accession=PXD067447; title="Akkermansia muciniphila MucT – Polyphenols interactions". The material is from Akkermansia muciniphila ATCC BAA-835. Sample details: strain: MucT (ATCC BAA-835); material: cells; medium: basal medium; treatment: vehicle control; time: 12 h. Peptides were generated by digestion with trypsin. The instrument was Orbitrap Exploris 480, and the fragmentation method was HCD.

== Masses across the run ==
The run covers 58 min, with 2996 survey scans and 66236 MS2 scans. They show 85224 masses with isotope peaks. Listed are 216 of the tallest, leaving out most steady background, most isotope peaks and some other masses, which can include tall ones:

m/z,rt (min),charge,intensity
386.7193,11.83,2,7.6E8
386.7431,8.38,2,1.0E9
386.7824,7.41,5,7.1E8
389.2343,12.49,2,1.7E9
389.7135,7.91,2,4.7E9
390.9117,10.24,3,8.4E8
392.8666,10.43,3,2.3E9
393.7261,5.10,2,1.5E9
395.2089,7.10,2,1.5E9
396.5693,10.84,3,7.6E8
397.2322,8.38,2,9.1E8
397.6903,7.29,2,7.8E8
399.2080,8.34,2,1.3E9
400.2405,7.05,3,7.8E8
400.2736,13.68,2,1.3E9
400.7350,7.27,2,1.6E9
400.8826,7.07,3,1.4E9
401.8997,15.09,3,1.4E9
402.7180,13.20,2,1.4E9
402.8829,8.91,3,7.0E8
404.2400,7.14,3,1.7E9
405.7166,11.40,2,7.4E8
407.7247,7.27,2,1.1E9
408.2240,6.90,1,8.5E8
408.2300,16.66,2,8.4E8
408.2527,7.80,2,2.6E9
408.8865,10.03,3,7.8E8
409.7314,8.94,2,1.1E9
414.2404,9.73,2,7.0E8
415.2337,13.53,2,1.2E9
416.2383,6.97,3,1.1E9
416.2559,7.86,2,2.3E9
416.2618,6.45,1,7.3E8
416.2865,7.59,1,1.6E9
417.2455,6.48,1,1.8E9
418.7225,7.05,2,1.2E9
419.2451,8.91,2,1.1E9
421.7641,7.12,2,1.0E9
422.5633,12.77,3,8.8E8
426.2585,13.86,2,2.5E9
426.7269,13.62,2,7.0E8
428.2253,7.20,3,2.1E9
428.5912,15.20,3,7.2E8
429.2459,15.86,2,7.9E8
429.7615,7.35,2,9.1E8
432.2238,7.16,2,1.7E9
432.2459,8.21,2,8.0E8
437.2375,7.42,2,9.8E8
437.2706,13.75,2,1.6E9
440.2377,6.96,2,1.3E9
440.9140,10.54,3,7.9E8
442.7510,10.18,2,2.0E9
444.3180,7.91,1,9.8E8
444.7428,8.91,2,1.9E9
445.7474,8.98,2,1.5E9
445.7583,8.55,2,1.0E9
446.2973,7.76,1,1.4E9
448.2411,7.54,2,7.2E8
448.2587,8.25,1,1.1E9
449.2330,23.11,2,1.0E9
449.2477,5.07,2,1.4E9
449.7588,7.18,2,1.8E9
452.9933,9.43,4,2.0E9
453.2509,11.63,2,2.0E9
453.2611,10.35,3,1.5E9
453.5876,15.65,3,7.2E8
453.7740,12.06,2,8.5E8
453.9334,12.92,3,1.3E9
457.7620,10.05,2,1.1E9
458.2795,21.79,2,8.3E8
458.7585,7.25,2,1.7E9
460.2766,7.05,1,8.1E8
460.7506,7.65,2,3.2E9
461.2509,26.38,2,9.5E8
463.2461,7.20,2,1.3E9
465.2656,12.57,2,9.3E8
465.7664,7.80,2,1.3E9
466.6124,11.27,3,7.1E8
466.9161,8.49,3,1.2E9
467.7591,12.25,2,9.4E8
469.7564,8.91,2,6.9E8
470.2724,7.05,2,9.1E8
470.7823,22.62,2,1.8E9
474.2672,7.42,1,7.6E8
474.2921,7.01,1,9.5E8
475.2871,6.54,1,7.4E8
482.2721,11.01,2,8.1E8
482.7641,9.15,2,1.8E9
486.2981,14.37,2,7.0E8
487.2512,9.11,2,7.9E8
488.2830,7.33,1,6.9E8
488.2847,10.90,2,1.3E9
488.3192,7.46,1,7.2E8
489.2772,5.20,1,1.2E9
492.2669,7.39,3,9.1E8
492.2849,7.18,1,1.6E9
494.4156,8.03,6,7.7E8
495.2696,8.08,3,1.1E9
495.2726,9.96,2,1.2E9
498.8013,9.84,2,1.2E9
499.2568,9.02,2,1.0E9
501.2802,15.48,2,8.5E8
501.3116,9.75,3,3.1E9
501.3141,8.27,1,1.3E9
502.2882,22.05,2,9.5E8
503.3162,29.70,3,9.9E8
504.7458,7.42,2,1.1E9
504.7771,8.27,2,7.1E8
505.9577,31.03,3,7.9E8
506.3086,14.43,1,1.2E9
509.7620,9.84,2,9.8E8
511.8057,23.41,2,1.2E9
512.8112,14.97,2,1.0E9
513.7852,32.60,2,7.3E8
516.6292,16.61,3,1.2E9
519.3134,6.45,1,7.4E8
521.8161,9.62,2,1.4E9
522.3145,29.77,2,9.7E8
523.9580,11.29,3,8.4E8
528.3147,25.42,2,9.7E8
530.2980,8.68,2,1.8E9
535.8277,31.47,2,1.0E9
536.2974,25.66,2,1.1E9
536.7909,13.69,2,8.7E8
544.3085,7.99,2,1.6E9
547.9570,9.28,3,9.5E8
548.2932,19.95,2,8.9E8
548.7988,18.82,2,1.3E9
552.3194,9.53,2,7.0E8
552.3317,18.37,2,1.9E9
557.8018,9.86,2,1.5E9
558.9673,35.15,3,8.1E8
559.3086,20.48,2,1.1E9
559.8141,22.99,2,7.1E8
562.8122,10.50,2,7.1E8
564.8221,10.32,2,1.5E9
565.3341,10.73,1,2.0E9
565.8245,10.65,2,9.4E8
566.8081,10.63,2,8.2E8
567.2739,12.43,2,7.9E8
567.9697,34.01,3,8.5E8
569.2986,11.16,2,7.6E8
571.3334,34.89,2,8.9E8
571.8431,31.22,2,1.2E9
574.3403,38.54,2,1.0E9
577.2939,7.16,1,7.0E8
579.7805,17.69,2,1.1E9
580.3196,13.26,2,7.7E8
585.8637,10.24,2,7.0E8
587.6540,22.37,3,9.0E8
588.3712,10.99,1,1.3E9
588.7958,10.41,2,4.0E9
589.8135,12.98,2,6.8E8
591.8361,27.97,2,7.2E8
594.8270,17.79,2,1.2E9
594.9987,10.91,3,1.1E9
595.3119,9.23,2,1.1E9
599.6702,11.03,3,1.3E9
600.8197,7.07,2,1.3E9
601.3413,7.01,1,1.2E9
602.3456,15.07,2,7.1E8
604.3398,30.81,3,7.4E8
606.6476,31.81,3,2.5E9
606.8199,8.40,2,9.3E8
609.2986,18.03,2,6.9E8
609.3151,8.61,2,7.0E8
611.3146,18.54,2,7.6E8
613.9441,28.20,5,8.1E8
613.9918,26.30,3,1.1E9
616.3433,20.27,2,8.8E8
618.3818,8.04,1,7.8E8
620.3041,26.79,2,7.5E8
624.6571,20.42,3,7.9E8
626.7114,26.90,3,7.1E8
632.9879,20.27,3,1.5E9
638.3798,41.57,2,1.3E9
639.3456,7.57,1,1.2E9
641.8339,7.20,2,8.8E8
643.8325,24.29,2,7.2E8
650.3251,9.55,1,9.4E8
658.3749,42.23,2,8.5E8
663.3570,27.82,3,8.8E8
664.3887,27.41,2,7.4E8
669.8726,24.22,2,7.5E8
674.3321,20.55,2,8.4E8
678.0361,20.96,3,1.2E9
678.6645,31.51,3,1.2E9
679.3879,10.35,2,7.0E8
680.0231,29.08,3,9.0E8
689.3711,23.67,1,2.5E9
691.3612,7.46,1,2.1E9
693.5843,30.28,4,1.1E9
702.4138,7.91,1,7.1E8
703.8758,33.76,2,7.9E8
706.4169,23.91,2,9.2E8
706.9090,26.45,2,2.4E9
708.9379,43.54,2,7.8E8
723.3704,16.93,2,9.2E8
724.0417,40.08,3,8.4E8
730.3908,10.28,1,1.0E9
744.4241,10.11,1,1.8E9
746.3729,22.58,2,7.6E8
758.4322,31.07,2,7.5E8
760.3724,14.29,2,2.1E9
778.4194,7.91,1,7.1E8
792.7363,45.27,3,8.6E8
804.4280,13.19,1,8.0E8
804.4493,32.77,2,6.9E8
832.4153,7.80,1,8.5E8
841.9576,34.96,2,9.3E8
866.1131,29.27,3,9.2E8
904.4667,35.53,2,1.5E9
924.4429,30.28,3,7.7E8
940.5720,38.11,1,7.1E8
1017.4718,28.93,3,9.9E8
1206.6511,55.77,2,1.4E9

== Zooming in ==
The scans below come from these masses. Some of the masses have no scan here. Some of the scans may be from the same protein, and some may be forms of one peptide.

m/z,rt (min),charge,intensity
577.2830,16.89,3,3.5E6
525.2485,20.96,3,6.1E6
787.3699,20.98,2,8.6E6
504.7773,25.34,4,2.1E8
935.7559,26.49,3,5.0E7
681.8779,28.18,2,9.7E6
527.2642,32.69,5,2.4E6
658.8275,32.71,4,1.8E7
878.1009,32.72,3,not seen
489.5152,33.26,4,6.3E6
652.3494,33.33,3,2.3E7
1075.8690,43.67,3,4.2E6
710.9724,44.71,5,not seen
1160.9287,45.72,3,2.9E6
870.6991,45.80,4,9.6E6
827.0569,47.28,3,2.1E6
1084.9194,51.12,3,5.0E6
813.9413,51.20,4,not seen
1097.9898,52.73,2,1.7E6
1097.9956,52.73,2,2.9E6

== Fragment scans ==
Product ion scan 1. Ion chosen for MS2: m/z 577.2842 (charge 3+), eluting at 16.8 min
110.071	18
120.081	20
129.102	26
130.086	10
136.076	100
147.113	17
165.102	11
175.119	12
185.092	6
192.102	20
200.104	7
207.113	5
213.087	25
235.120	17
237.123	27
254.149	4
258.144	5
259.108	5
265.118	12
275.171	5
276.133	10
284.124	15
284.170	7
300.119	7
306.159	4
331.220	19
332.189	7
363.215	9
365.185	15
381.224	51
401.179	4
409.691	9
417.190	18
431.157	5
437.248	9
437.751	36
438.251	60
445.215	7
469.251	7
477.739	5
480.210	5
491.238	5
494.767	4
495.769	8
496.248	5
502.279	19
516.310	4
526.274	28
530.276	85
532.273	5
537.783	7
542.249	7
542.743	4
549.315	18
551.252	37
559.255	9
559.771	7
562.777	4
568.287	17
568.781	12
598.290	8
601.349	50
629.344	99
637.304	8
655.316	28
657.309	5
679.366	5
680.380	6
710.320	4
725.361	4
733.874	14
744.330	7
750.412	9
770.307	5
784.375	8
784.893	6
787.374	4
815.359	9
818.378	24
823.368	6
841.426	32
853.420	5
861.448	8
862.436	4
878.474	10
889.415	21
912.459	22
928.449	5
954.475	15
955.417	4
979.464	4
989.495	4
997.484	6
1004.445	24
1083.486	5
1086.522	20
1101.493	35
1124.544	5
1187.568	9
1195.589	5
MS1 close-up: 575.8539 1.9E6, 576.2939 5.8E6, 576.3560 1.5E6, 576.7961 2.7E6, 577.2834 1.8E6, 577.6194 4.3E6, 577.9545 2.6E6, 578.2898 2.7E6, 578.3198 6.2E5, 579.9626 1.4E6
Assigned peaks:
147.113 y1
275.171 y2
332.189 y3
469.251 y4
526.274 y5
655.316 y6
818.378 y7
409.691 y7(2+)
889.415 y8
445.215 y8(2+)
1004.445 y9
1101.493 y10
551.252 y10(2+)
787.374 y14(2+)
417.190 b3
530.276 b4
629.344 b5
841.426 b7
912.459 b8
129.102 y1-H2O
130.086 y1-NH3
258.144 y2-NH3
637.304 y6-H2O
401.179 y7-NH3(2+)
1083.486 y10-H2O
542.249 y10-H2O(2+)
542.743 y10-NH3(2+)
502.279 a4
601.349 a5
185.092 int. PD-CO
213.087 int. PD
284.124 int. PDA
110.071 imm H
136.076 imm Y
Top hit: REMLVPDAYEGHGQK
Confidence: 0.99
Protein: Dihydroorotase (pyrC, B2UP66)

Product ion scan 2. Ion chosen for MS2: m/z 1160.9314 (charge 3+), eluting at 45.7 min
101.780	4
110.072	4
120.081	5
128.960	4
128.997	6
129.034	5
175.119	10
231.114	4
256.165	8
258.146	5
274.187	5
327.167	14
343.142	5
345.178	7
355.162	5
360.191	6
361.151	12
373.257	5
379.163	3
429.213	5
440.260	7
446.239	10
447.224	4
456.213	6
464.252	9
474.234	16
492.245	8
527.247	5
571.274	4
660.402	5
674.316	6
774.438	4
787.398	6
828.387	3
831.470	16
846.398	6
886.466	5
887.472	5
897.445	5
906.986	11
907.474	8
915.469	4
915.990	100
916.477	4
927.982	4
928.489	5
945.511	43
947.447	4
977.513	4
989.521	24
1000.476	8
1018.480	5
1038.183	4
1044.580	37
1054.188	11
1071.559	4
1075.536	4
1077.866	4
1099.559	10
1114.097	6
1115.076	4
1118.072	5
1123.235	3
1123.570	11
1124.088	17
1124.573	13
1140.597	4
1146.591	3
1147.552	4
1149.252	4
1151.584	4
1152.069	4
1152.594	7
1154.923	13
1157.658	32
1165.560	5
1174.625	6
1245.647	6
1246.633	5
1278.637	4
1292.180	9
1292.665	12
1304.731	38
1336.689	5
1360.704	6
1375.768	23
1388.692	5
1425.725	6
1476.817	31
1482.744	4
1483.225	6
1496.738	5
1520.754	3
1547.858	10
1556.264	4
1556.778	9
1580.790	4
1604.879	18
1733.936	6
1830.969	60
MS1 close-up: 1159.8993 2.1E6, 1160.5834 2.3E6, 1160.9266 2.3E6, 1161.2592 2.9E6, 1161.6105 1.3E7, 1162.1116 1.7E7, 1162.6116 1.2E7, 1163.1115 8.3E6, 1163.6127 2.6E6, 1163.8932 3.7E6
Assigned peaks:
175.119 y1
440.260 y4
887.472 y8
1174.625 y11
1245.647 y12
915.469 y18(2+)
1114.097 y21(2+)
1292.180 y25(2+)
1360.704 y26(2+)
1482.744 y28(2+)
1556.264 y29(2+)
1075.536 y30(3+)
256.165 b3
897.445 b8
927.982 b17(2+)
977.513 b18(2+)
1118.072 b21(2+)
1520.754 b29(2+)
1154.923 precursor-NH3(3+)
110.072 imm H
120.081 imm F
928.489 b17(2+)+i
1556.778 y29(2+)+i
Top hit: LAALFDEHGALDRLQGFVSGHACALYGLNPPAR isolated at M+1
Confidence: 0.90
Protein: Dihydroorotase (pyrC, B2UP66)

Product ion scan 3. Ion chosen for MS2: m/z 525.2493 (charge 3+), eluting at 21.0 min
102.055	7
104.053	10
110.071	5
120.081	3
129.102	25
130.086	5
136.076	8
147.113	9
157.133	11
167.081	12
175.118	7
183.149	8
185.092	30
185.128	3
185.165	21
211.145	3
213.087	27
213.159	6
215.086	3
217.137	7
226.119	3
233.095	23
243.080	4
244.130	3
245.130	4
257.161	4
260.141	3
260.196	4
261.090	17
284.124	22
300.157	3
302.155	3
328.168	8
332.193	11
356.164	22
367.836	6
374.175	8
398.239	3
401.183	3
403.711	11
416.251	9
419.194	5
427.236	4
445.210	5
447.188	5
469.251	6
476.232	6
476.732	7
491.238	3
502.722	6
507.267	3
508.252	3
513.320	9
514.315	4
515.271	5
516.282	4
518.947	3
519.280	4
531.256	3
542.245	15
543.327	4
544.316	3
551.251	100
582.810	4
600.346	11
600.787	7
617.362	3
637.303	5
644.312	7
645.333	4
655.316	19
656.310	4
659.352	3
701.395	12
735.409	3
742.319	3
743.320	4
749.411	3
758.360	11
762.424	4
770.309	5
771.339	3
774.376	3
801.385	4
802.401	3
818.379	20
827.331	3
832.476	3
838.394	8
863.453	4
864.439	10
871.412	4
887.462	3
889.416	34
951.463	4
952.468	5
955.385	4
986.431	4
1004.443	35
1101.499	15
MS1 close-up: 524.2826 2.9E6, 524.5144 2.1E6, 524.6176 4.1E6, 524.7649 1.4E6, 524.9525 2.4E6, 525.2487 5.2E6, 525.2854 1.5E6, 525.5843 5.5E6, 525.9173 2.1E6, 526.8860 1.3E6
Relative to scan 1, the neutral mass is about 156.10 Da lighter. Recurring here: scan 1's y4, y6, y7, y8, y8(2+), y9, y10 and y10(2+). Shifted by that mass: that scan's b3 to 261.090 (b2 here), b4 to 374.175 (b3 here).
Assigned peaks:
147.113 y1
332.193 y3
469.251 y4
655.316 y6
818.379 y7
889.416 y8
445.210 y8(2+)
1004.443 y9
502.722 y9(2+)
1101.499 y10
551.251 y10(2+)
600.787 y11(2+)
261.090 b2
374.175 b3
129.102 y1-H2O
130.086 y1-NH3
257.161 y2-H2O
637.303 y6-H2O
401.183 y7-NH3(2+)
871.412 y8-H2O
986.431 y9-H2O
542.245 y10-H2O(2+)
243.080 b2-H2O
356.164 b3-H2O
102.055 a1
233.095 a2
185.092 int. PD-CO
185.165 int. LV-CO
213.087 int. PD
213.159 int. LV
217.137 int. ML-CO
245.130 int. ML
284.124 int. PDA
447.188 int. PDAY
104.053 imm M
110.071 imm H
136.076 imm Y
Top hit: EMLVPDAYEGHGQK
Confidence: 0.99
Protein: Dihydroorotase (pyrC, B2UP66)

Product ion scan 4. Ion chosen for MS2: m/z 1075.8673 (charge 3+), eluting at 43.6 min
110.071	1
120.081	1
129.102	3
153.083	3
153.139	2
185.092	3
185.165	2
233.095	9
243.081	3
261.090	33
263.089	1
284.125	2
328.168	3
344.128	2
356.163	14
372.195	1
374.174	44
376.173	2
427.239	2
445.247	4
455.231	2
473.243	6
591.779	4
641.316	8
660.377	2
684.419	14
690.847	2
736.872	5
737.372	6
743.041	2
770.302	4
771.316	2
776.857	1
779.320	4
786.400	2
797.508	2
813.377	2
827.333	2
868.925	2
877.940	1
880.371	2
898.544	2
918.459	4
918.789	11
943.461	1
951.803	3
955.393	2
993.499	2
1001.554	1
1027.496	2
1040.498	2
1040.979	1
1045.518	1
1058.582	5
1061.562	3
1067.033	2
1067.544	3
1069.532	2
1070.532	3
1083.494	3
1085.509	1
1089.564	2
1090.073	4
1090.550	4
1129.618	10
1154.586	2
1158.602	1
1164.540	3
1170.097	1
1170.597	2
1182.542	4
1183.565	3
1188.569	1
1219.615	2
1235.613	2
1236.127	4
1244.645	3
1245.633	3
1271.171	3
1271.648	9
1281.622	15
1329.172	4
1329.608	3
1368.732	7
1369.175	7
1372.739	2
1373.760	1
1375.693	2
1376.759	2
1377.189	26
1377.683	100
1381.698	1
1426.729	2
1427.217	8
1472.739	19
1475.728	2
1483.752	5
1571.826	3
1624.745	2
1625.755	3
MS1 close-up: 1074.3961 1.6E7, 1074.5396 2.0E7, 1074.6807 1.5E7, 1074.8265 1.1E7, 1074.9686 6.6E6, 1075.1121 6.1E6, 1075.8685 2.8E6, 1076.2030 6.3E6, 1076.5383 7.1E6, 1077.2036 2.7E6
Against scan 3, this peptide measures about 1651.85 Da heavier. Shared peaks include scan 3's b2 and b3. Shifted by that mass, divided by the ion's charge: that scan's y10(2+) to 1377.189 (y25(2+) here), y11(2+) to 1426.729 (y26(2+) here).
Assigned peaks:
684.419 y5
797.508 y6
898.544 y7
1001.554 y8
1058.582 y9
1129.618 y10
1244.645 y11
1375.693 y12
1472.739 y13
736.872 y13(2+)
1571.826 y14
786.400 y14(2+)
1089.564 y20(2+)
1235.613 y22(2+)
1377.189 y25(2+)
1426.729 y26(2+)
261.090 b2
374.174 b3
473.243 b4
1164.540 b22(2+)
243.081 b2-H2O
356.163 b3-H2O
455.231 b4-H2O
868.925 b16-NH3(2+)
1040.498 b19-NH3(2+)
233.095 a2
445.247 a4
284.125 int. PDA
328.168 int. VPM
344.128 int. PMD
427.239 int. VVPM
110.071 imm H
737.372 y13(2+)+i
1090.073 y20(2+)+i
Top hit: EMLVPDAYEGHGQKVVPMDAGCTIPWRLI
Confidence: 0.99
Protein: Dihydroorotase (pyrC, B2UP66)

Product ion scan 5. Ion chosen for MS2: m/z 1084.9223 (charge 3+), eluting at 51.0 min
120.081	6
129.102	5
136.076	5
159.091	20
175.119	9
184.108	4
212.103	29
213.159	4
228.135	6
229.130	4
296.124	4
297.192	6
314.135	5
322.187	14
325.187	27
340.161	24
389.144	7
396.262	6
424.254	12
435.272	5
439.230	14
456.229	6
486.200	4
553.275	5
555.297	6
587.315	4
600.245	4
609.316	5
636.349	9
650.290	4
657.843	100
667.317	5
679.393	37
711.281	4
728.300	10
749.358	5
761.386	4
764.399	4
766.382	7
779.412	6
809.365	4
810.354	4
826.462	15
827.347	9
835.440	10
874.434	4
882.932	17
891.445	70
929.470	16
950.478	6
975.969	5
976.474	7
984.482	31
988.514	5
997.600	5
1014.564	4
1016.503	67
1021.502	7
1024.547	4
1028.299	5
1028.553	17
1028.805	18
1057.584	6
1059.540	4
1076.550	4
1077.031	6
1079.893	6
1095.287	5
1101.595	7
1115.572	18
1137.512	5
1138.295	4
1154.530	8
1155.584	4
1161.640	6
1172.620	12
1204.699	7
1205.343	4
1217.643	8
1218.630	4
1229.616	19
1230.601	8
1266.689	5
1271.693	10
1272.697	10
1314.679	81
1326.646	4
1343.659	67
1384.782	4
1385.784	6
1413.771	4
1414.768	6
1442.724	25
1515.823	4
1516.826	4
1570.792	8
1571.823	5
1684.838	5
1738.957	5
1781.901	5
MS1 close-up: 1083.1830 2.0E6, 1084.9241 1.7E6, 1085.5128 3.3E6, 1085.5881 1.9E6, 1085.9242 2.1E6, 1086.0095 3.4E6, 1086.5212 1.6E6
Assigned peaks:
175.119 y1
636.349 y5
764.399 y7
835.440 y8
950.478 y9
1021.502 y10
1217.643 y12
609.316 y12(2+)
1314.679 y13
657.843 y13(2+)
1413.771 y14
213.159 b2
826.462 b9
1101.595 b12
1172.620 b13
1271.693 b14
1384.782 b15
1515.823 b16
228.135 int. GAV
325.187 int. PNL
424.254 int. PNLV
456.229 int. IMPN
120.081 imm F
136.076 imm Y
1272.697 b14+i
1385.784 b15+i
1414.768 y14+i
1516.826 b16+i
Top hit: LVAPLSSASFAGAVIMPNLVPPVADAGAVQAYR
Confidence: 0.99
Protein: Dihydroorotase (pyrC, B2UP66)
Looks chimeric with: SDWPNQVNNVSCFPFIFR (2+), giving y2 322.187, b3 389.144, y3 435.272, b4 486.200, y5 679.393, b6 728.300, y7 929.470, y8 1016.503, y9 1115.572, y10 1229.616, y11 1343.659, y12 1442.724, y13 1570.792

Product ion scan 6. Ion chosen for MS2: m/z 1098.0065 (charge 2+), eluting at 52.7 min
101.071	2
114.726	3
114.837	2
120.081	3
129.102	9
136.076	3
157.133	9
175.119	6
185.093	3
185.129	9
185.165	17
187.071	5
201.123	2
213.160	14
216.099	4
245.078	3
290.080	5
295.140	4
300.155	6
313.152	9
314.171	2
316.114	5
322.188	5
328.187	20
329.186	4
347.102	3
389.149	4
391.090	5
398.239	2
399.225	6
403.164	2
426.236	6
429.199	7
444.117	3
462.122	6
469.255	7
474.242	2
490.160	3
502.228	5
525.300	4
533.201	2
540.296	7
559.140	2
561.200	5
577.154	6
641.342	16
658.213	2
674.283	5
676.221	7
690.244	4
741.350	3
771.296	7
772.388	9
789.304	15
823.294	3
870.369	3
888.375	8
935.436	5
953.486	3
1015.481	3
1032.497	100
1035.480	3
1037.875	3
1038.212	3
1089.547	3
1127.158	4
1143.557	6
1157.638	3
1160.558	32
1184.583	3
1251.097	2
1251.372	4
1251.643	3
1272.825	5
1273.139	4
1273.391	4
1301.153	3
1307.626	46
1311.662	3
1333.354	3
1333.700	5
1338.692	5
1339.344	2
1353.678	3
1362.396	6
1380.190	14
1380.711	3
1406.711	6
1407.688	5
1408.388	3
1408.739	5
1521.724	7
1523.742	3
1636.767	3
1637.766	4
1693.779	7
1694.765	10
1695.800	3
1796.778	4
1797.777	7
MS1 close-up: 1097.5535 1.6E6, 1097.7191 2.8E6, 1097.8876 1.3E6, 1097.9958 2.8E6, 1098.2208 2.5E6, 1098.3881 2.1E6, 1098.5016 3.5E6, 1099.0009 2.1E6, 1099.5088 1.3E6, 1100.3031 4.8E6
Assigned peaks:
175.119 y1
322.188 y2
469.255 y3
540.296 y4
641.342 y5
772.388 y6
935.436 y7
1032.497 y8
1160.558 y9
1307.626 y10
1406.711 y11
1521.724 y12
1636.767 y13
1693.779 y14
1796.778 y15
213.160 b2
328.187 b3
399.225 b4
502.228 b5
674.283 b7
789.304 b8
888.375 b9
1015.481 y8-NH3
771.296 b8-H2O
870.369 b9-H2O
185.165 a2
474.242 a5
187.071 int. DA
290.080 int. DAC
300.155 int. LDA
347.102 int. DACG
391.090 int. CGDD
403.164 int. LDAC
101.071 imm Q
120.081 imm F
136.076 imm Y
1637.766 y13+i
1797.777 y15+i
Top hit: VLDACGDDVFQPYMTAFFR
Confidence: 0.99
Protein: Dihydroorotase (pyrC, B2UP66)

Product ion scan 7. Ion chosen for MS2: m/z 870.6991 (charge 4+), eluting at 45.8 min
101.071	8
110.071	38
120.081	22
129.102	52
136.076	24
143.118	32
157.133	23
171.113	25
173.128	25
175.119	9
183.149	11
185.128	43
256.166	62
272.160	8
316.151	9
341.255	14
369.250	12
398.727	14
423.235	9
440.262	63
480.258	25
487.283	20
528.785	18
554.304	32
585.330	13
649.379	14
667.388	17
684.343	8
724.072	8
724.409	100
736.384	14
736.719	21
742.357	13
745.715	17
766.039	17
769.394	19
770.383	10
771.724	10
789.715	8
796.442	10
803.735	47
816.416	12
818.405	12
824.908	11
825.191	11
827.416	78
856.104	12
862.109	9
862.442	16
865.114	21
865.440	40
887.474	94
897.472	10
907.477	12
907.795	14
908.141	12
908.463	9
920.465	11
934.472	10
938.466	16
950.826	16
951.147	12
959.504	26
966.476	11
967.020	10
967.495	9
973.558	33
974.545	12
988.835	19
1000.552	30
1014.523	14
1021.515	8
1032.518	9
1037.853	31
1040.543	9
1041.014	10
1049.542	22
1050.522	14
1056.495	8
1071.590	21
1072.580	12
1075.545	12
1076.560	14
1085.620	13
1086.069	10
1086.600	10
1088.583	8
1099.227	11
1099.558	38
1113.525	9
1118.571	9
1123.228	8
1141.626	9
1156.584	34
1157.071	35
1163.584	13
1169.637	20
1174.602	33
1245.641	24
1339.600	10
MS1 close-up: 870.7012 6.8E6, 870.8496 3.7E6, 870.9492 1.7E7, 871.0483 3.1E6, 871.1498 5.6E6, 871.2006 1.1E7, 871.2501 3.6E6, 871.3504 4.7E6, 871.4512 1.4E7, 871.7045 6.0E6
Assigned peaks:
175.119 y1
440.262 y4
554.304 y5
667.388 y6
724.409 y7
887.474 y8
1000.552 y9
1071.590 y10
1174.602 y11
1245.641 y12
907.477 y26(3+)
988.835 y28(3+)
1037.853 y29(3+)
1075.545 y30(3+)
1099.227 y31(3+)
185.128 b2
256.166 b3
369.250 b4
1049.542 b20(2+)
745.715 b21(3+)
769.394 b22(3+)
803.735 b23(3+)
827.416 b24(3+)
865.114 b25(3+)
938.466 b27(3+)
423.235 y4-NH3
1040.543 b20-H2O(2+)
1041.014 b20-NH3(2+)
157.133 a2
341.255 a4
143.118 int. GL-CO
171.113 int. GL
101.071 imm Q
110.071 imm H
120.081 imm F
136.076 imm Y
1099.558 y31(3+)+i
Top hit: LAALFDEHGALDRLQGFVSGHACALYGLNPPAR
Confidence: 0.99
Protein: Dihydroorotase (pyrC, B2UP66)
Looks chimeric with: FIREHLYPIPGLLEEMGFSYDPQVGAFKAR (4+), giving y6 649.379, b6 796.442, b7 959.504, y9 973.558, y10 1088.583

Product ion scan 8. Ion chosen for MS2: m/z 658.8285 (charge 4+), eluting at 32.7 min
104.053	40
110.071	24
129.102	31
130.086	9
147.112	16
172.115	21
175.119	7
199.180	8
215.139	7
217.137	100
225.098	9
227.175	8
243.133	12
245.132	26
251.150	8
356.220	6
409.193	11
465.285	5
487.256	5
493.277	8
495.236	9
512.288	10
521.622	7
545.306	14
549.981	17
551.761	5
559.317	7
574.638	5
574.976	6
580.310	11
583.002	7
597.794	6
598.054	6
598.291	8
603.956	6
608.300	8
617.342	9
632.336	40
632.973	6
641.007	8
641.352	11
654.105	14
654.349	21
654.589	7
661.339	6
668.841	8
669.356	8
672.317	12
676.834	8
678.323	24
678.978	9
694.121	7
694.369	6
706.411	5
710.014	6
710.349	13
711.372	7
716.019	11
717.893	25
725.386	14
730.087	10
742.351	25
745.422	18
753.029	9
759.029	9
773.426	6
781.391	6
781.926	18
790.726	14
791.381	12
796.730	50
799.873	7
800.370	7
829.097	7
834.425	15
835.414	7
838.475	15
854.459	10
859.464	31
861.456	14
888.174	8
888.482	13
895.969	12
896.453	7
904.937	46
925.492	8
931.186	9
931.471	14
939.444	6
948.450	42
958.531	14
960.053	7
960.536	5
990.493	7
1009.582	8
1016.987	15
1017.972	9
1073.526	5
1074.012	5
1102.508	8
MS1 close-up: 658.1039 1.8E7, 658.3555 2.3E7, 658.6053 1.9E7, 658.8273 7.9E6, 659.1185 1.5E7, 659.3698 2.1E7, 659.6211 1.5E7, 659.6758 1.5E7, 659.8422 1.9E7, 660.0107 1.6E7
Assigned peaks:
147.112 y1
409.193 y3
1102.508 y9
551.761 y9(2+)
608.300 y10(2+)
676.834 y11(2+)
742.351 y12(2+)
495.236 y12(3+)
799.873 y13(2+)
904.937 y15(2+)
948.450 y16(2+)
1016.987 y17(2+)
678.323 y17(3+)
1073.526 y18(2+)
716.019 y18(3+)
759.029 y19(3+)
796.730 y20(3+)
597.794 y20(4+)
245.132 b2
487.256 b4
834.425 b14(2+)
129.102 y1-H2O
130.086 y1-NH3
939.444 y16-H2O(2+)
217.137 a2
356.220 int. ILE
493.277 int. LELH
104.053 imm M
110.071 imm H
800.370 y13(2+)+i
Top hit: MILELHSPLDMHLHLRDGDMMK
Confidence: 0.99
Protein: Dihydroorotase (pyrC, B2UP66)
Looks chimeric with: KGFNNTRFQDKILIVNLSQLER (4+), giving y1 175.119, y4 545.306, y5 632.336, y6 745.422, y7 859.464, y8 958.531

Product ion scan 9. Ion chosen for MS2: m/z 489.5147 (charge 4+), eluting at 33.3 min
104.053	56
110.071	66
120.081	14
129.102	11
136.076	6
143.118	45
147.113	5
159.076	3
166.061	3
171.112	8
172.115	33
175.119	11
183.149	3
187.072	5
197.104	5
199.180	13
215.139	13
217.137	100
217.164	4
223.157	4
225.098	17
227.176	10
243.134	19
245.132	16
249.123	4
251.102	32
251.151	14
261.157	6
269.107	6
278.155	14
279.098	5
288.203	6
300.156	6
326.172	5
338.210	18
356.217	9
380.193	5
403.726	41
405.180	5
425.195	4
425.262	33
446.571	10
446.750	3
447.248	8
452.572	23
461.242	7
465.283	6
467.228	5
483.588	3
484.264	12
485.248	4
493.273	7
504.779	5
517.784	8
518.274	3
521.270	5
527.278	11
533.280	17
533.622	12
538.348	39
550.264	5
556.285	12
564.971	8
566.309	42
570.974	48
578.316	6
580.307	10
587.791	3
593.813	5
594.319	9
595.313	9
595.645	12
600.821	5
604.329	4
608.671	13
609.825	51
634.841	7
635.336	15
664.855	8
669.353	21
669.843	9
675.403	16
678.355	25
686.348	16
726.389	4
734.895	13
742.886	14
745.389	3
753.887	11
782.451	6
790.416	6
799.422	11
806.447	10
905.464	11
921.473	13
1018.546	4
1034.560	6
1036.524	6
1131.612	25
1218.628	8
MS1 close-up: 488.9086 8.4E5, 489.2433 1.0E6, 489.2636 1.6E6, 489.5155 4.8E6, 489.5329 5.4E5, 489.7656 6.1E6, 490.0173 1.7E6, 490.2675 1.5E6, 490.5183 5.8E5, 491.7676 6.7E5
Against scan 8, the neutral mass is about 677.26 Da lighter. The peaks in common include scan 8's b2. Shifted by that mass, divided by the ion's charge: that scan's y9 to 425.262 (y3 here), y11(2+) to 338.210 (y5(2+) here), y12(2+) to 403.726 (y6(2+) here), y15(2+) to 566.309 (y9(2+) here), y16(2+) to 609.825 (y10(2+) here).
Assigned peaks:
175.119 y1
288.203 y2
425.262 y3
538.348 y4
675.403 y5
338.210 y5(2+)
806.447 y6
403.726 y6(2+)
1131.612 y9
566.309 y9(2+)
1218.628 y10
609.825 y10(2+)
678.355 y11(2+)
452.572 y11(3+)
734.895 y12(2+)
799.422 y13(2+)
533.280 y13(3+)
570.974 y14(3+)
608.671 y15(3+)
245.132 b2
461.242 b8(2+)
1034.560 b9
517.784 b9(2+)
594.319 b15(3+)
600.821 y10-H2O(2+)
669.353 y11-H2O(2+)
669.843 y11-NH3(2+)
726.389 y12-NH3(2+)
790.416 y13-H2O(2+)
217.137 a2
197.104 int. HS-CO
199.180 int. IL-CO
215.139 int. LE-CO
223.157 int. LH-CO
225.098 int. HS
227.176 int. IL
243.134 int. LE
251.151 int. LH
269.107 int. MH
326.172 int. PLD
356.217 int. ILE
380.193 int. ELH
467.228 int. ELHS
104.053 imm M
110.071 imm H
Top hit: MILELHSPLDMHLHLR
Confidence: 0.99
Protein: Dihydroorotase (pyrC, B2UP66)

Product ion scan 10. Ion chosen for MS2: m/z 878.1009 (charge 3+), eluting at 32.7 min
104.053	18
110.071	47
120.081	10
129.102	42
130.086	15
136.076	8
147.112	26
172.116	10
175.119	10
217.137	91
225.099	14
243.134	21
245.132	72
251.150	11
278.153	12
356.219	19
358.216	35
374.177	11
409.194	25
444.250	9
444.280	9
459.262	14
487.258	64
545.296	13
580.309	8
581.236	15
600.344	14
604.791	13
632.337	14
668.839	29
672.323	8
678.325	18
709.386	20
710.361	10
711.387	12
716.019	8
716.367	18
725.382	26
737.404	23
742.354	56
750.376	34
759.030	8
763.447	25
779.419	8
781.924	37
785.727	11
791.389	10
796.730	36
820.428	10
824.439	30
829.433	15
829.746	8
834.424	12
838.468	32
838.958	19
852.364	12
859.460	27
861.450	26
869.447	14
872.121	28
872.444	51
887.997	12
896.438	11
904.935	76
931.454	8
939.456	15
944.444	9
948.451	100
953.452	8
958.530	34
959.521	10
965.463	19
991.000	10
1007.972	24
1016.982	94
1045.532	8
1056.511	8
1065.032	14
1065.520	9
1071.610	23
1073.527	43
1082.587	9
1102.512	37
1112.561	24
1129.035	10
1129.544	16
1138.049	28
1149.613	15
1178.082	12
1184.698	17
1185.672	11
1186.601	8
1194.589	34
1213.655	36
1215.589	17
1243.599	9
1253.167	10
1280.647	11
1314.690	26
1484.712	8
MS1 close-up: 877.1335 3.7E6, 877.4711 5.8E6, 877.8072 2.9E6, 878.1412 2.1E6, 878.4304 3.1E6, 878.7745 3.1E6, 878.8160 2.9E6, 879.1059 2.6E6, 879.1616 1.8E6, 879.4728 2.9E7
Same neutral mass as scan 8, at another charge and at about the same time. The peaks in common include that scan's y9, y12(2+), y15(2+), y16(2+), y17(2+), y18(2+), y19(3+) and y20(3+).
Assigned peaks:
147.112 y1
278.153 y2
409.194 y3
581.236 y5
852.364 y7
965.463 y8
1102.512 y9
1215.589 y10
742.354 y12(2+)
904.935 y15(2+)
948.451 y16(2+)
1016.982 y17(2+)
1073.527 y18(2+)
1138.049 y19(2+)
759.030 y19(3+)
1194.589 y20(2+)
796.730 y20(3+)
245.132 b2
358.216 b3
487.258 b4
600.344 b5
737.404 b6
824.439 b7
1149.613 b10
1280.647 b11
834.424 b14(2+)
1112.561 b19(2+)
1178.082 b20(2+)
1243.599 b21(2+)
129.102 y1-H2O
130.086 y1-NH3
896.438 y15-NH3(2+)
939.456 y16-H2O(2+)
1007.972 y17-H2O(2+)
1129.035 y19-H2O(2+)
1129.544 y19-NH3(2+)
217.137 a2
459.262 a4
225.099 int. HS
243.134 int. LE
251.150 int. LH
356.219 int. ILE
104.053 imm M
110.071 imm H
Top hit: MILELHSPLDMHLHLRDGDMMK
Confidence: 0.99
Protein: Dihydroorotase (pyrC, B2UP66)
Looks chimeric with: KGFNNTRFQDKILIVNLSQLER (3+), giving y1 175.119, y5 632.337, y7 859.460, y8 958.530, y10 1184.698

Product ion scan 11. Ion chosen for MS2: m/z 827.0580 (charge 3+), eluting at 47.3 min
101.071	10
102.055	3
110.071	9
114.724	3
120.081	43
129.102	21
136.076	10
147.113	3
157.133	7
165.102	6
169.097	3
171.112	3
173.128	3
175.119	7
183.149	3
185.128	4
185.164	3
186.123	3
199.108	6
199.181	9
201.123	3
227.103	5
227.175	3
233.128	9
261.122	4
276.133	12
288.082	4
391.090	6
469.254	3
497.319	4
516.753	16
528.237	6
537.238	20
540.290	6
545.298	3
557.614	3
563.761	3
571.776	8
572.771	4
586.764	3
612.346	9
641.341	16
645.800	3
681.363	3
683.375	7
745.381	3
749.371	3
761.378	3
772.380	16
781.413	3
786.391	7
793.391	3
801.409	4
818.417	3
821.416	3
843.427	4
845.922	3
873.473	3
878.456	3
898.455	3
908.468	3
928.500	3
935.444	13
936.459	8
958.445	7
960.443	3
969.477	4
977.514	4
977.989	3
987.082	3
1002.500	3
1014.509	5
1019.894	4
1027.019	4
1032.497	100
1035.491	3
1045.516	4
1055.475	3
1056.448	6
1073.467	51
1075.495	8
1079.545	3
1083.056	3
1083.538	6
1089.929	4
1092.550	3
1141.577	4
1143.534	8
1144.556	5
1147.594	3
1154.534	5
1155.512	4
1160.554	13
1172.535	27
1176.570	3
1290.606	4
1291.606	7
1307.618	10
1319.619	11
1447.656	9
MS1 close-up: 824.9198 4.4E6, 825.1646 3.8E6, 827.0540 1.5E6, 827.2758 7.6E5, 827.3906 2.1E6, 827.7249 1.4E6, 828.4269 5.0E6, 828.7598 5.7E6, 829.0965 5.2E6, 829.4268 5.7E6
Relative to scan 6, this peptide measures about 284.15 Da heavier. Shared peaks include scan 6's y3, y4, y5, y6, y7, y8, y9 and y10. Moved by the same mass: that scan's b2 to 497.319 (b4 here), b3 to 612.346 (b5 here), b4 to 683.375 (b6 here), b5 to 786.391 (b7 here), b7 to 958.445 (b9 here).
Assigned peaks:
175.119 y1
469.254 y3
540.290 y4
641.341 y5
772.380 y6
935.444 y7
1032.497 y8
516.753 y8(2+)
1160.554 y9
1307.618 y10
497.319 b4
612.346 b5
683.375 b6
786.391 b7
958.445 b9
1073.467 b10
537.238 b10(2+)
1172.535 b11
586.764 b11(2+)
1447.656 b13
1143.534 y9-NH3
571.776 y9-H2O(2+)
1290.606 y10-NH3
645.800 y10-NH3(2+)
1056.448 b10-NH3
528.237 b10-H2O(2+)
1154.534 b11-H2O
1155.512 b11-NH3
101.071 a1
233.128 int. PY-CO
261.122 int. PY
276.133 int. FQ
288.082 int. GDD
391.090 int. CGDD
120.081 imm F
136.076 imm Y
Top hit: QRVLDACGDDVFQPYMTAFFR
Confidence: 0.99
Protein: Dihydroorotase (pyrC, B2UP66)

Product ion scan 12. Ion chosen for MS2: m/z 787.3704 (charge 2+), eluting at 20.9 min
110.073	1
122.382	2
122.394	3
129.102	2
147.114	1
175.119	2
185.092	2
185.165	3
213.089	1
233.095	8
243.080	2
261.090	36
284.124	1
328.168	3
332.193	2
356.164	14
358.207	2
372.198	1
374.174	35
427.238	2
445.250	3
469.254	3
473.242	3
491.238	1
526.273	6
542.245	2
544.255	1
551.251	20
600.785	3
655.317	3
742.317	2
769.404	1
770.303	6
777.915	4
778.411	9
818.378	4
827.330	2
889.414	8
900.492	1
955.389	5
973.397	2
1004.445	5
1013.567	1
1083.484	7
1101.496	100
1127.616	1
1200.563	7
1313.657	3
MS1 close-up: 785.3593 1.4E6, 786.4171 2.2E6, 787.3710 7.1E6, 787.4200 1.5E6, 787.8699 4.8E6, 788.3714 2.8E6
Same neutral mass as scan 3, at another charge and at about the same time. Shared peaks include scan 3's y4, y6, y7, y8, y9, y10, y10(2+) and y11(2+).
Assigned peaks:
147.114 y1
332.193 y3
469.254 y4
526.273 y5
655.317 y6
818.378 y7
889.414 y8
1004.445 y9
1101.496 y10
551.251 y10(2+)
1200.563 y11
600.785 y11(2+)
1313.657 y12
261.090 b2
374.174 b3
473.242 b4
129.102 y1-H2O
1083.484 y10-H2O
542.245 y10-H2O(2+)
243.080 b2-H2O
356.164 b3-H2O
233.095 a2
445.250 a4
185.092 int. PD-CO
213.089 int. PD
284.124 int. PDA
110.073 imm H
Top hit: EMLVPDAYEGHGQK
Confidence: 0.99
Protein: Dihydroorotase (pyrC, B2UP66)

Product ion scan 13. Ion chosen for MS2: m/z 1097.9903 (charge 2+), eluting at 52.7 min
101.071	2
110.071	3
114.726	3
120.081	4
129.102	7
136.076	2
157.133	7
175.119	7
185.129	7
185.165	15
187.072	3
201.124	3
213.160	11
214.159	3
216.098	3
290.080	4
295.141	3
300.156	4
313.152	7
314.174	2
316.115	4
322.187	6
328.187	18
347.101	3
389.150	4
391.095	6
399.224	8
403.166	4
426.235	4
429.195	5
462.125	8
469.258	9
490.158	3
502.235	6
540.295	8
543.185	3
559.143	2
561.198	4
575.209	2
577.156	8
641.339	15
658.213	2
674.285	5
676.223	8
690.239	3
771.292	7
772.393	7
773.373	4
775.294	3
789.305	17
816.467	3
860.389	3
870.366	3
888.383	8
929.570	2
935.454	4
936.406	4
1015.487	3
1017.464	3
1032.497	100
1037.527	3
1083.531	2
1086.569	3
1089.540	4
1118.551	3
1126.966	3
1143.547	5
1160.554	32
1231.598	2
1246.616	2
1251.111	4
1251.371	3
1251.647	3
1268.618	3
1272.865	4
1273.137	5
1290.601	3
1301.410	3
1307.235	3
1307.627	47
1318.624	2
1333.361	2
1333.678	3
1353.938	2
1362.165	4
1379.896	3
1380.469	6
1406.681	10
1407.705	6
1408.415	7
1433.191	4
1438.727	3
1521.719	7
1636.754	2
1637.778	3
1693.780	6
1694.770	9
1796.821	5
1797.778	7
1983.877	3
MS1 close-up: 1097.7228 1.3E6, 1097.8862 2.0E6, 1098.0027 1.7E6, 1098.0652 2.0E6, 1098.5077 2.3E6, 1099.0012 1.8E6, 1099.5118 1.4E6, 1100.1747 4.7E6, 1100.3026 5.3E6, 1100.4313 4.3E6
The same precursor as scan 6 and at about the same time. Shared peaks include scan 6's y7, y8, y9, y10, y11, y12, y13 and y14.
Assigned peaks:
175.119 y1
322.187 y2
469.258 y3
540.295 y4
641.339 y5
772.393 y6
935.454 y7
1032.497 y8
1160.554 y9
1307.627 y10
1406.681 y11
1521.719 y12
1636.754 y13
1693.780 y14
213.160 b2
328.187 b3
399.224 b4
502.235 b5
674.285 b7
789.305 b8
888.383 b9
1015.487 y8-NH3
1143.547 y9-NH3
1290.601 y10-NH3
771.292 b8-H2O
870.366 b9-H2O
185.165 a2
860.389 a9
187.072 int. DA
290.080 int. DAC
300.156 int. LDA
347.101 int. DACG
391.095 int. CGDD
403.166 int. LDAC
101.071 imm Q
120.081 imm F
136.076 imm Y
1694.770 y14+i
Top hit: VLDACGDDVFQPYMTAFFR
Confidence: 0.90
Protein: Dihydroorotase (pyrC, B2UP66)

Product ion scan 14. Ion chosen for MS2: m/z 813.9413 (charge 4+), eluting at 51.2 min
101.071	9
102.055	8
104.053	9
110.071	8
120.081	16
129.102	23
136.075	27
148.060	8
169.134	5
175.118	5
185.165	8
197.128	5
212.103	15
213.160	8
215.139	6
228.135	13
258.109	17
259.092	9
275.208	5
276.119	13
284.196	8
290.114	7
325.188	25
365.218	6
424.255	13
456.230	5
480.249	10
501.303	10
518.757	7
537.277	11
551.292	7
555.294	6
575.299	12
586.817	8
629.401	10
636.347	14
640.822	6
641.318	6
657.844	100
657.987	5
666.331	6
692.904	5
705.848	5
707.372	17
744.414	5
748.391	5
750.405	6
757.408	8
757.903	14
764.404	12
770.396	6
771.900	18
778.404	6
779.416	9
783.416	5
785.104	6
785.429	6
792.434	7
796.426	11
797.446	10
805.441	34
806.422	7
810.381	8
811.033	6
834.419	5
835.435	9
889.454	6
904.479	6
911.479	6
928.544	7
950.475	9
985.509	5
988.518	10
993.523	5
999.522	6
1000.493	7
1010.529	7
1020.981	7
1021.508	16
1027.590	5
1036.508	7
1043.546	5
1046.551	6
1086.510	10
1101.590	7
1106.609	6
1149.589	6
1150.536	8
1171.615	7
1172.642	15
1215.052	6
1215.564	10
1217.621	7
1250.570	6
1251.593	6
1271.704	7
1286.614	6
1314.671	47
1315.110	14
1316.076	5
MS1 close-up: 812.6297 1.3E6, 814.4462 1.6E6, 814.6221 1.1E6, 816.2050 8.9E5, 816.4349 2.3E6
Same neutral mass as scan 5, at another charge and at about the same time. Shared peaks include scan 5's y5, y7, y8, y9, y10, y12, y13 and y13(2+).
Assigned peaks:
175.118 y1
537.277 y4
636.347 y5
707.372 y6
764.404 y7
835.435 y8
950.475 y9
1021.508 y10
1217.621 y12
1314.671 y13
657.844 y13(2+)
213.160 b2
284.196 b3
1101.590 b12
1172.642 b13
1271.704 b14
185.165 a2
228.135 int. GAV
258.109 int. ADA
325.188 int. PNL
365.218 int. PPVA
424.255 int. PNLV
456.230 int. IMPN
480.249 int. PPVAD
101.071 imm Q
104.053 imm M
120.081 imm F
136.075 imm Y
Top hit: LVAPLSSASFAGAVIMPNLVPPVADAGAVQAYR
Confidence: 0.90
Protein: Dihydroorotase (pyrC, B2UP66)

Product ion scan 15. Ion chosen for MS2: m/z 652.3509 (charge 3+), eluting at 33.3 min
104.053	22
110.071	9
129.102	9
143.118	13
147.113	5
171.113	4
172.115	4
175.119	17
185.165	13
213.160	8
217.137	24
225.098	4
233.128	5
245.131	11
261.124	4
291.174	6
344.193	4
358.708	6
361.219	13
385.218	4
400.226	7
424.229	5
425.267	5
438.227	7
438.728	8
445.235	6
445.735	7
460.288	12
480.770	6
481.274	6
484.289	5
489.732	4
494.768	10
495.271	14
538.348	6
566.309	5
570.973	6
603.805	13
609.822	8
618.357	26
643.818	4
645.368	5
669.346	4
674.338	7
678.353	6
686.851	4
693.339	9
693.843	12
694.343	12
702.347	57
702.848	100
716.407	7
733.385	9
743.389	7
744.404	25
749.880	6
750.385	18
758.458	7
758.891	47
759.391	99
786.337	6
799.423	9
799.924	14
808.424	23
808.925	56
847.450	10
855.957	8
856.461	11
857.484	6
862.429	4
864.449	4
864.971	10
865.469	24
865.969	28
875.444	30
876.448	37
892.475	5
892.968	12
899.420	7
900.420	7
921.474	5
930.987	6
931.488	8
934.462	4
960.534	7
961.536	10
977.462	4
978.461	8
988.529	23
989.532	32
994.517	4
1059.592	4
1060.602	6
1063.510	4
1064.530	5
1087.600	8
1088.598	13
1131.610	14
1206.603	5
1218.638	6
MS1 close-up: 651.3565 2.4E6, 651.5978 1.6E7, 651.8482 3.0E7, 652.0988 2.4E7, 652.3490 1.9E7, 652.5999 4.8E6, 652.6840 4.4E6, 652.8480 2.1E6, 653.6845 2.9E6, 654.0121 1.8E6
Same neutral mass as scan 9, in a different charge state and at about the same time. The peaks in common include scan 9's y4, y9, y9(2+), y10, y10(2+), y11(2+), y13(2+) and y14(3+).
Assigned peaks:
175.119 y1
425.267 y3
538.348 y4
1131.610 y9
566.309 y9(2+)
1218.638 y10
609.822 y10(2+)
678.353 y11(2+)
799.423 y13(2+)
855.957 y14(2+)
570.973 y14(3+)
245.131 b2
921.474 b8
669.346 y11-H2O(2+)
847.450 y14-NH3(2+)
217.137 a2
104.053 imm M
110.071 imm H
799.924 y13(2+)+i
856.461 y14(2+)+i
Top hit: MILELHSPLDMHLHLR
Confidence: 0.90
Protein: Dihydroorotase (pyrC, B2UP66)
Looks chimeric with: LDRVPYMLVLGQREAEDGTVSVR (4+), giving y3 361.219, b3 385.218, y4 460.288, b4 484.289, y6 618.357, y7 733.385, b6 744.404, y8 862.429, b7 875.444, b8 988.529, b9 1087.600

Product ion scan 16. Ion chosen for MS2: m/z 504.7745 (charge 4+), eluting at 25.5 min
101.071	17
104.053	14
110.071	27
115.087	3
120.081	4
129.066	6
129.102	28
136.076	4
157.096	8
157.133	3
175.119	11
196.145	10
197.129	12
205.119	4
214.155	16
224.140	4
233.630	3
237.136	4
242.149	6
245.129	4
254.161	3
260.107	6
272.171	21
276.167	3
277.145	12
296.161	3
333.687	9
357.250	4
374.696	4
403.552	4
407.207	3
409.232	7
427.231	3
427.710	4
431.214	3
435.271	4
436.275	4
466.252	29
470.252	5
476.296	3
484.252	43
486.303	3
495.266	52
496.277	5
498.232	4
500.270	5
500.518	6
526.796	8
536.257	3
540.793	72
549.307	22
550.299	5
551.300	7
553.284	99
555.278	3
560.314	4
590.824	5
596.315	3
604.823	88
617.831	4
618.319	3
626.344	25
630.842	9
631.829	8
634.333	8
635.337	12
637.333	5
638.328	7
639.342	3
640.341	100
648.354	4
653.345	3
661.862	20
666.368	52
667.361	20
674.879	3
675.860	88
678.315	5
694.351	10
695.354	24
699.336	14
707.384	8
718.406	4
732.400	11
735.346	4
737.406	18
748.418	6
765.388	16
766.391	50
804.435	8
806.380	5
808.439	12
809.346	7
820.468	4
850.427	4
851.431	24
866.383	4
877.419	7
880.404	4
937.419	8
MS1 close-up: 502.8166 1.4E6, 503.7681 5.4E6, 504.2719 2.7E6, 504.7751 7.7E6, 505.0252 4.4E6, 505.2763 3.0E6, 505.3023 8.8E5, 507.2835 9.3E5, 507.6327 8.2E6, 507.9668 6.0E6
Assigned peaks:
175.119 y1
272.171 y2
409.232 y3
205.119 y3(2+)
466.252 y4
233.630 y4(2+)
553.284 y5
277.145 y5(2+)
666.368 y6
333.687 y6(2+)
737.406 y7
808.439 y8
254.161 b2
498.232 b4
427.710 b7(2+)
484.252 b8(2+)
540.793 b9(2+)
604.823 b10(2+)
403.552 b10(3+)
640.341 b11(2+)
427.231 b11(3+)
675.860 b12(2+)
732.400 b13(2+)
804.435 b15(2+)
536.257 y5-NH3
648.354 y6-H2O
237.136 b2-NH3
596.315 b10-NH3(2+)
631.829 b11-NH3(2+)
500.270 precursor-H2O(4+)
500.518 precursor-NH3(4+)
101.071 imm Q
110.071 imm H
Top hit: RPEDREALLQAALSGHPR
Confidence: 0.99
Protein: Dihydroorotase (pyrC, B2UP66)
Looks chimeric with: QIAGSDFLR (2+), giving b2 242.149, y3 435.271, y4 550.299, y5 637.333, y6 694.351, y7 765.388

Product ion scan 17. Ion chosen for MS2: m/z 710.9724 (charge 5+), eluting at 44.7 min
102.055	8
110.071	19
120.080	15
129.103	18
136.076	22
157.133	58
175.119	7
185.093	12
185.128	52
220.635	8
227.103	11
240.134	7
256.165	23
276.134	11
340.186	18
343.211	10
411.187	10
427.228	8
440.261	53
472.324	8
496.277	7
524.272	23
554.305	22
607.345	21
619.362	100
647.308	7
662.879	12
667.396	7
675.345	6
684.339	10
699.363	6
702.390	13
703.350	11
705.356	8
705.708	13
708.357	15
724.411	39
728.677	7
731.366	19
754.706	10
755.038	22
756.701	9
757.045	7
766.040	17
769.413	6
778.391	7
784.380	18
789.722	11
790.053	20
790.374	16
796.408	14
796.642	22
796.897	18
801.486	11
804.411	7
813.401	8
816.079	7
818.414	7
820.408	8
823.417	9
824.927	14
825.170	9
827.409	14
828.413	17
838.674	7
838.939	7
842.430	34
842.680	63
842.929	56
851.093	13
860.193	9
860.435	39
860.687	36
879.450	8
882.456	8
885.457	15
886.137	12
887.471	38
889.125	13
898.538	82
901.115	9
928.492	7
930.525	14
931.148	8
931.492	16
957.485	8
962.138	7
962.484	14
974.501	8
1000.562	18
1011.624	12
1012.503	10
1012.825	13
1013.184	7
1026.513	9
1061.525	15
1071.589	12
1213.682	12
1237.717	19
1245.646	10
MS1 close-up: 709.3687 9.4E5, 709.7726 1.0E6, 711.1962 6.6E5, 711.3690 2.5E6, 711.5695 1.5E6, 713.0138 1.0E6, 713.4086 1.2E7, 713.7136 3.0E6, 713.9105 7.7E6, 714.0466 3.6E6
Assigned peaks:
175.119 y1
343.211 y3
440.261 y4
220.635 y4(2+)
554.305 y5
667.396 y6
724.411 y7
887.471 y8
1000.562 y9
1071.589 y10
1245.646 y11
885.457 y25(3+)
931.148 y26(3+)
1012.503 y28(3+)
1061.525 y29(3+)
185.128 b2
256.165 b3
705.356 b13(2+)
827.409 b23(3+)
851.093 b24(3+)
962.138 b27(3+)
157.133 a2
102.055 imm E
110.071 imm H
120.080 imm F
136.076 imm Y
Top hit: LAALFDEHGALDRLQGFVSGHAC[+71.0371]ALYGLNPPAR
Confidence: 0.30
Could also be: anything else [0.70]
Protein: Dihydroorotase (pyrC, B2UP66), if the peptide is right

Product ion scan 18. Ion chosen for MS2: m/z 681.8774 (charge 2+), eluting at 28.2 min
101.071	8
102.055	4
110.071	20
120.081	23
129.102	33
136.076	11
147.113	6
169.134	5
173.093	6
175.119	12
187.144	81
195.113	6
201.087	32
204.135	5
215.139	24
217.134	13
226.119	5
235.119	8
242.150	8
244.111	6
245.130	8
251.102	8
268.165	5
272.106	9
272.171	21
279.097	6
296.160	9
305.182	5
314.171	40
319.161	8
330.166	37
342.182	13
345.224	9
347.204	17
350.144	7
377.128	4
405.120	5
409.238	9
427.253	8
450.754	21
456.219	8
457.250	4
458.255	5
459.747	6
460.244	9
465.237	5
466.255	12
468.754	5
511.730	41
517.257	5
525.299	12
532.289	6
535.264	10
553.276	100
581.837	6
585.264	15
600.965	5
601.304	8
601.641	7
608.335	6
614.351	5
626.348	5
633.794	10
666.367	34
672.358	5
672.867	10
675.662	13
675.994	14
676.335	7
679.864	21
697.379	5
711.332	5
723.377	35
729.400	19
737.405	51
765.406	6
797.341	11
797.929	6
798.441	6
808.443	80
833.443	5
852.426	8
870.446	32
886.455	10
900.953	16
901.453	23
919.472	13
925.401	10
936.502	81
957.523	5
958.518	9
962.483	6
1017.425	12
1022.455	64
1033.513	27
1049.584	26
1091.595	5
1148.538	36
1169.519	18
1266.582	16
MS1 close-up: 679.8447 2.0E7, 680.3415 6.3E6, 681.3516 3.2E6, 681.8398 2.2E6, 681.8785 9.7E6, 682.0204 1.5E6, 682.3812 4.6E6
Compared with scan 16, this peptide measures about 653.33 Da lighter. Shared peaks include that scan's y1, y2, y4, y5, y6, y7 and y8.
Assigned peaks:
175.119 y1
272.171 y2
466.255 y4
553.276 y5
666.367 y6
737.405 y7
808.443 y8
936.502 y9
468.754 y9(2+)
1049.584 y10
525.299 y10(2+)
581.837 y11(2+)
201.087 b2
314.171 b3
427.253 b4
626.348 b6
697.379 b7
1091.595 b11
919.472 y9-NH3
459.747 y9-H2O(2+)
460.244 y9-NH3(2+)
296.160 b3-H2O
608.335 b6-H2O
102.055 a1
173.093 a2
672.867 precursor-H2O(2+)
101.071 imm Q
110.071 imm H
Top hit: EALLQAALSGHPR
Confidence: 0.99
Protein: Dihydroorotase (pyrC, B2UP66)
Looks chimeric with: TLDYFGLPHDGK (2+), giving y1 147.113, y2 204.135, b2 215.139, y3 319.161, b3 330.166, y4 456.219, y7 723.377, y8 870.446, y9 1033.513, y10 1148.538

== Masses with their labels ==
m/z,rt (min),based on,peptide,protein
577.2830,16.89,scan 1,REMLVPDAYEGHGQK,pyrC
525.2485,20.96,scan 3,EMLVPDAYEGHGQK,pyrC
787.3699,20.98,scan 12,EMLVPDAYEGHGQK,pyrC
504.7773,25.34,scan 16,RPEDREALLQAALSGHPR,pyrC
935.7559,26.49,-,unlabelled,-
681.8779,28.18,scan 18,EALLQAALSGHPR,pyrC
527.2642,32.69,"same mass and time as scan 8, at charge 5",MILELHSPLDMHLHLRDGDMMK,pyrC
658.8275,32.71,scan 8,MILELHSPLDMHLHLRDGDMMK,pyrC
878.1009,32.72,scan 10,MILELHSPLDMHLHLRDGDMMK,pyrC
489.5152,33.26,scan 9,MILELHSPLDMHLHLR,pyrC
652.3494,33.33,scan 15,MILELHSPLDMHLHLR,pyrC
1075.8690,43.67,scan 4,EMLVPDAYEGHGQKVVPMDAGCTIPWRLI,pyrC
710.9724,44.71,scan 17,LAALFDEHGALDRLQGFVSGHAC[+71.0371]ALYGLNPPAR (only a guess),"pyrC, if the peptide is right"
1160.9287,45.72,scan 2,LAALFDEHGALDRLQGFVSGHACALYGLNPPAR isolated at M+1,pyrC
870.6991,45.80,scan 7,LAALFDEHGALDRLQGFVSGHACALYGLNPPAR,pyrC
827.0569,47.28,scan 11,QRVLDACGDDVFQPYMTAFFR,pyrC
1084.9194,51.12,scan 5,LVAPLSSASFAGAVIMPNLVPPVADAGAVQAYR,pyrC
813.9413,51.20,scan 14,LVAPLSSASFAGAVIMPNLVPPVADAGAVQAYR,pyrC
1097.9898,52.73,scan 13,VLDACGDDVFQPYMTAFFR,pyrC
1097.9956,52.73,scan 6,VLDACGDDVFQPYMTAFFR,pyrC

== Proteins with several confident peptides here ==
- Scans 1, 2, 3, 4, 5, 6, 7, 8, 9, 10, 11, 12, 13, 14, 15, 16 and 18: 11 peptides of Dihydroorotase (pyrC, B2UP66). These scans cover residues 1-76, 214-231, 265-297 and 304-333 of its 333 residues. Scan 17 may belong here too.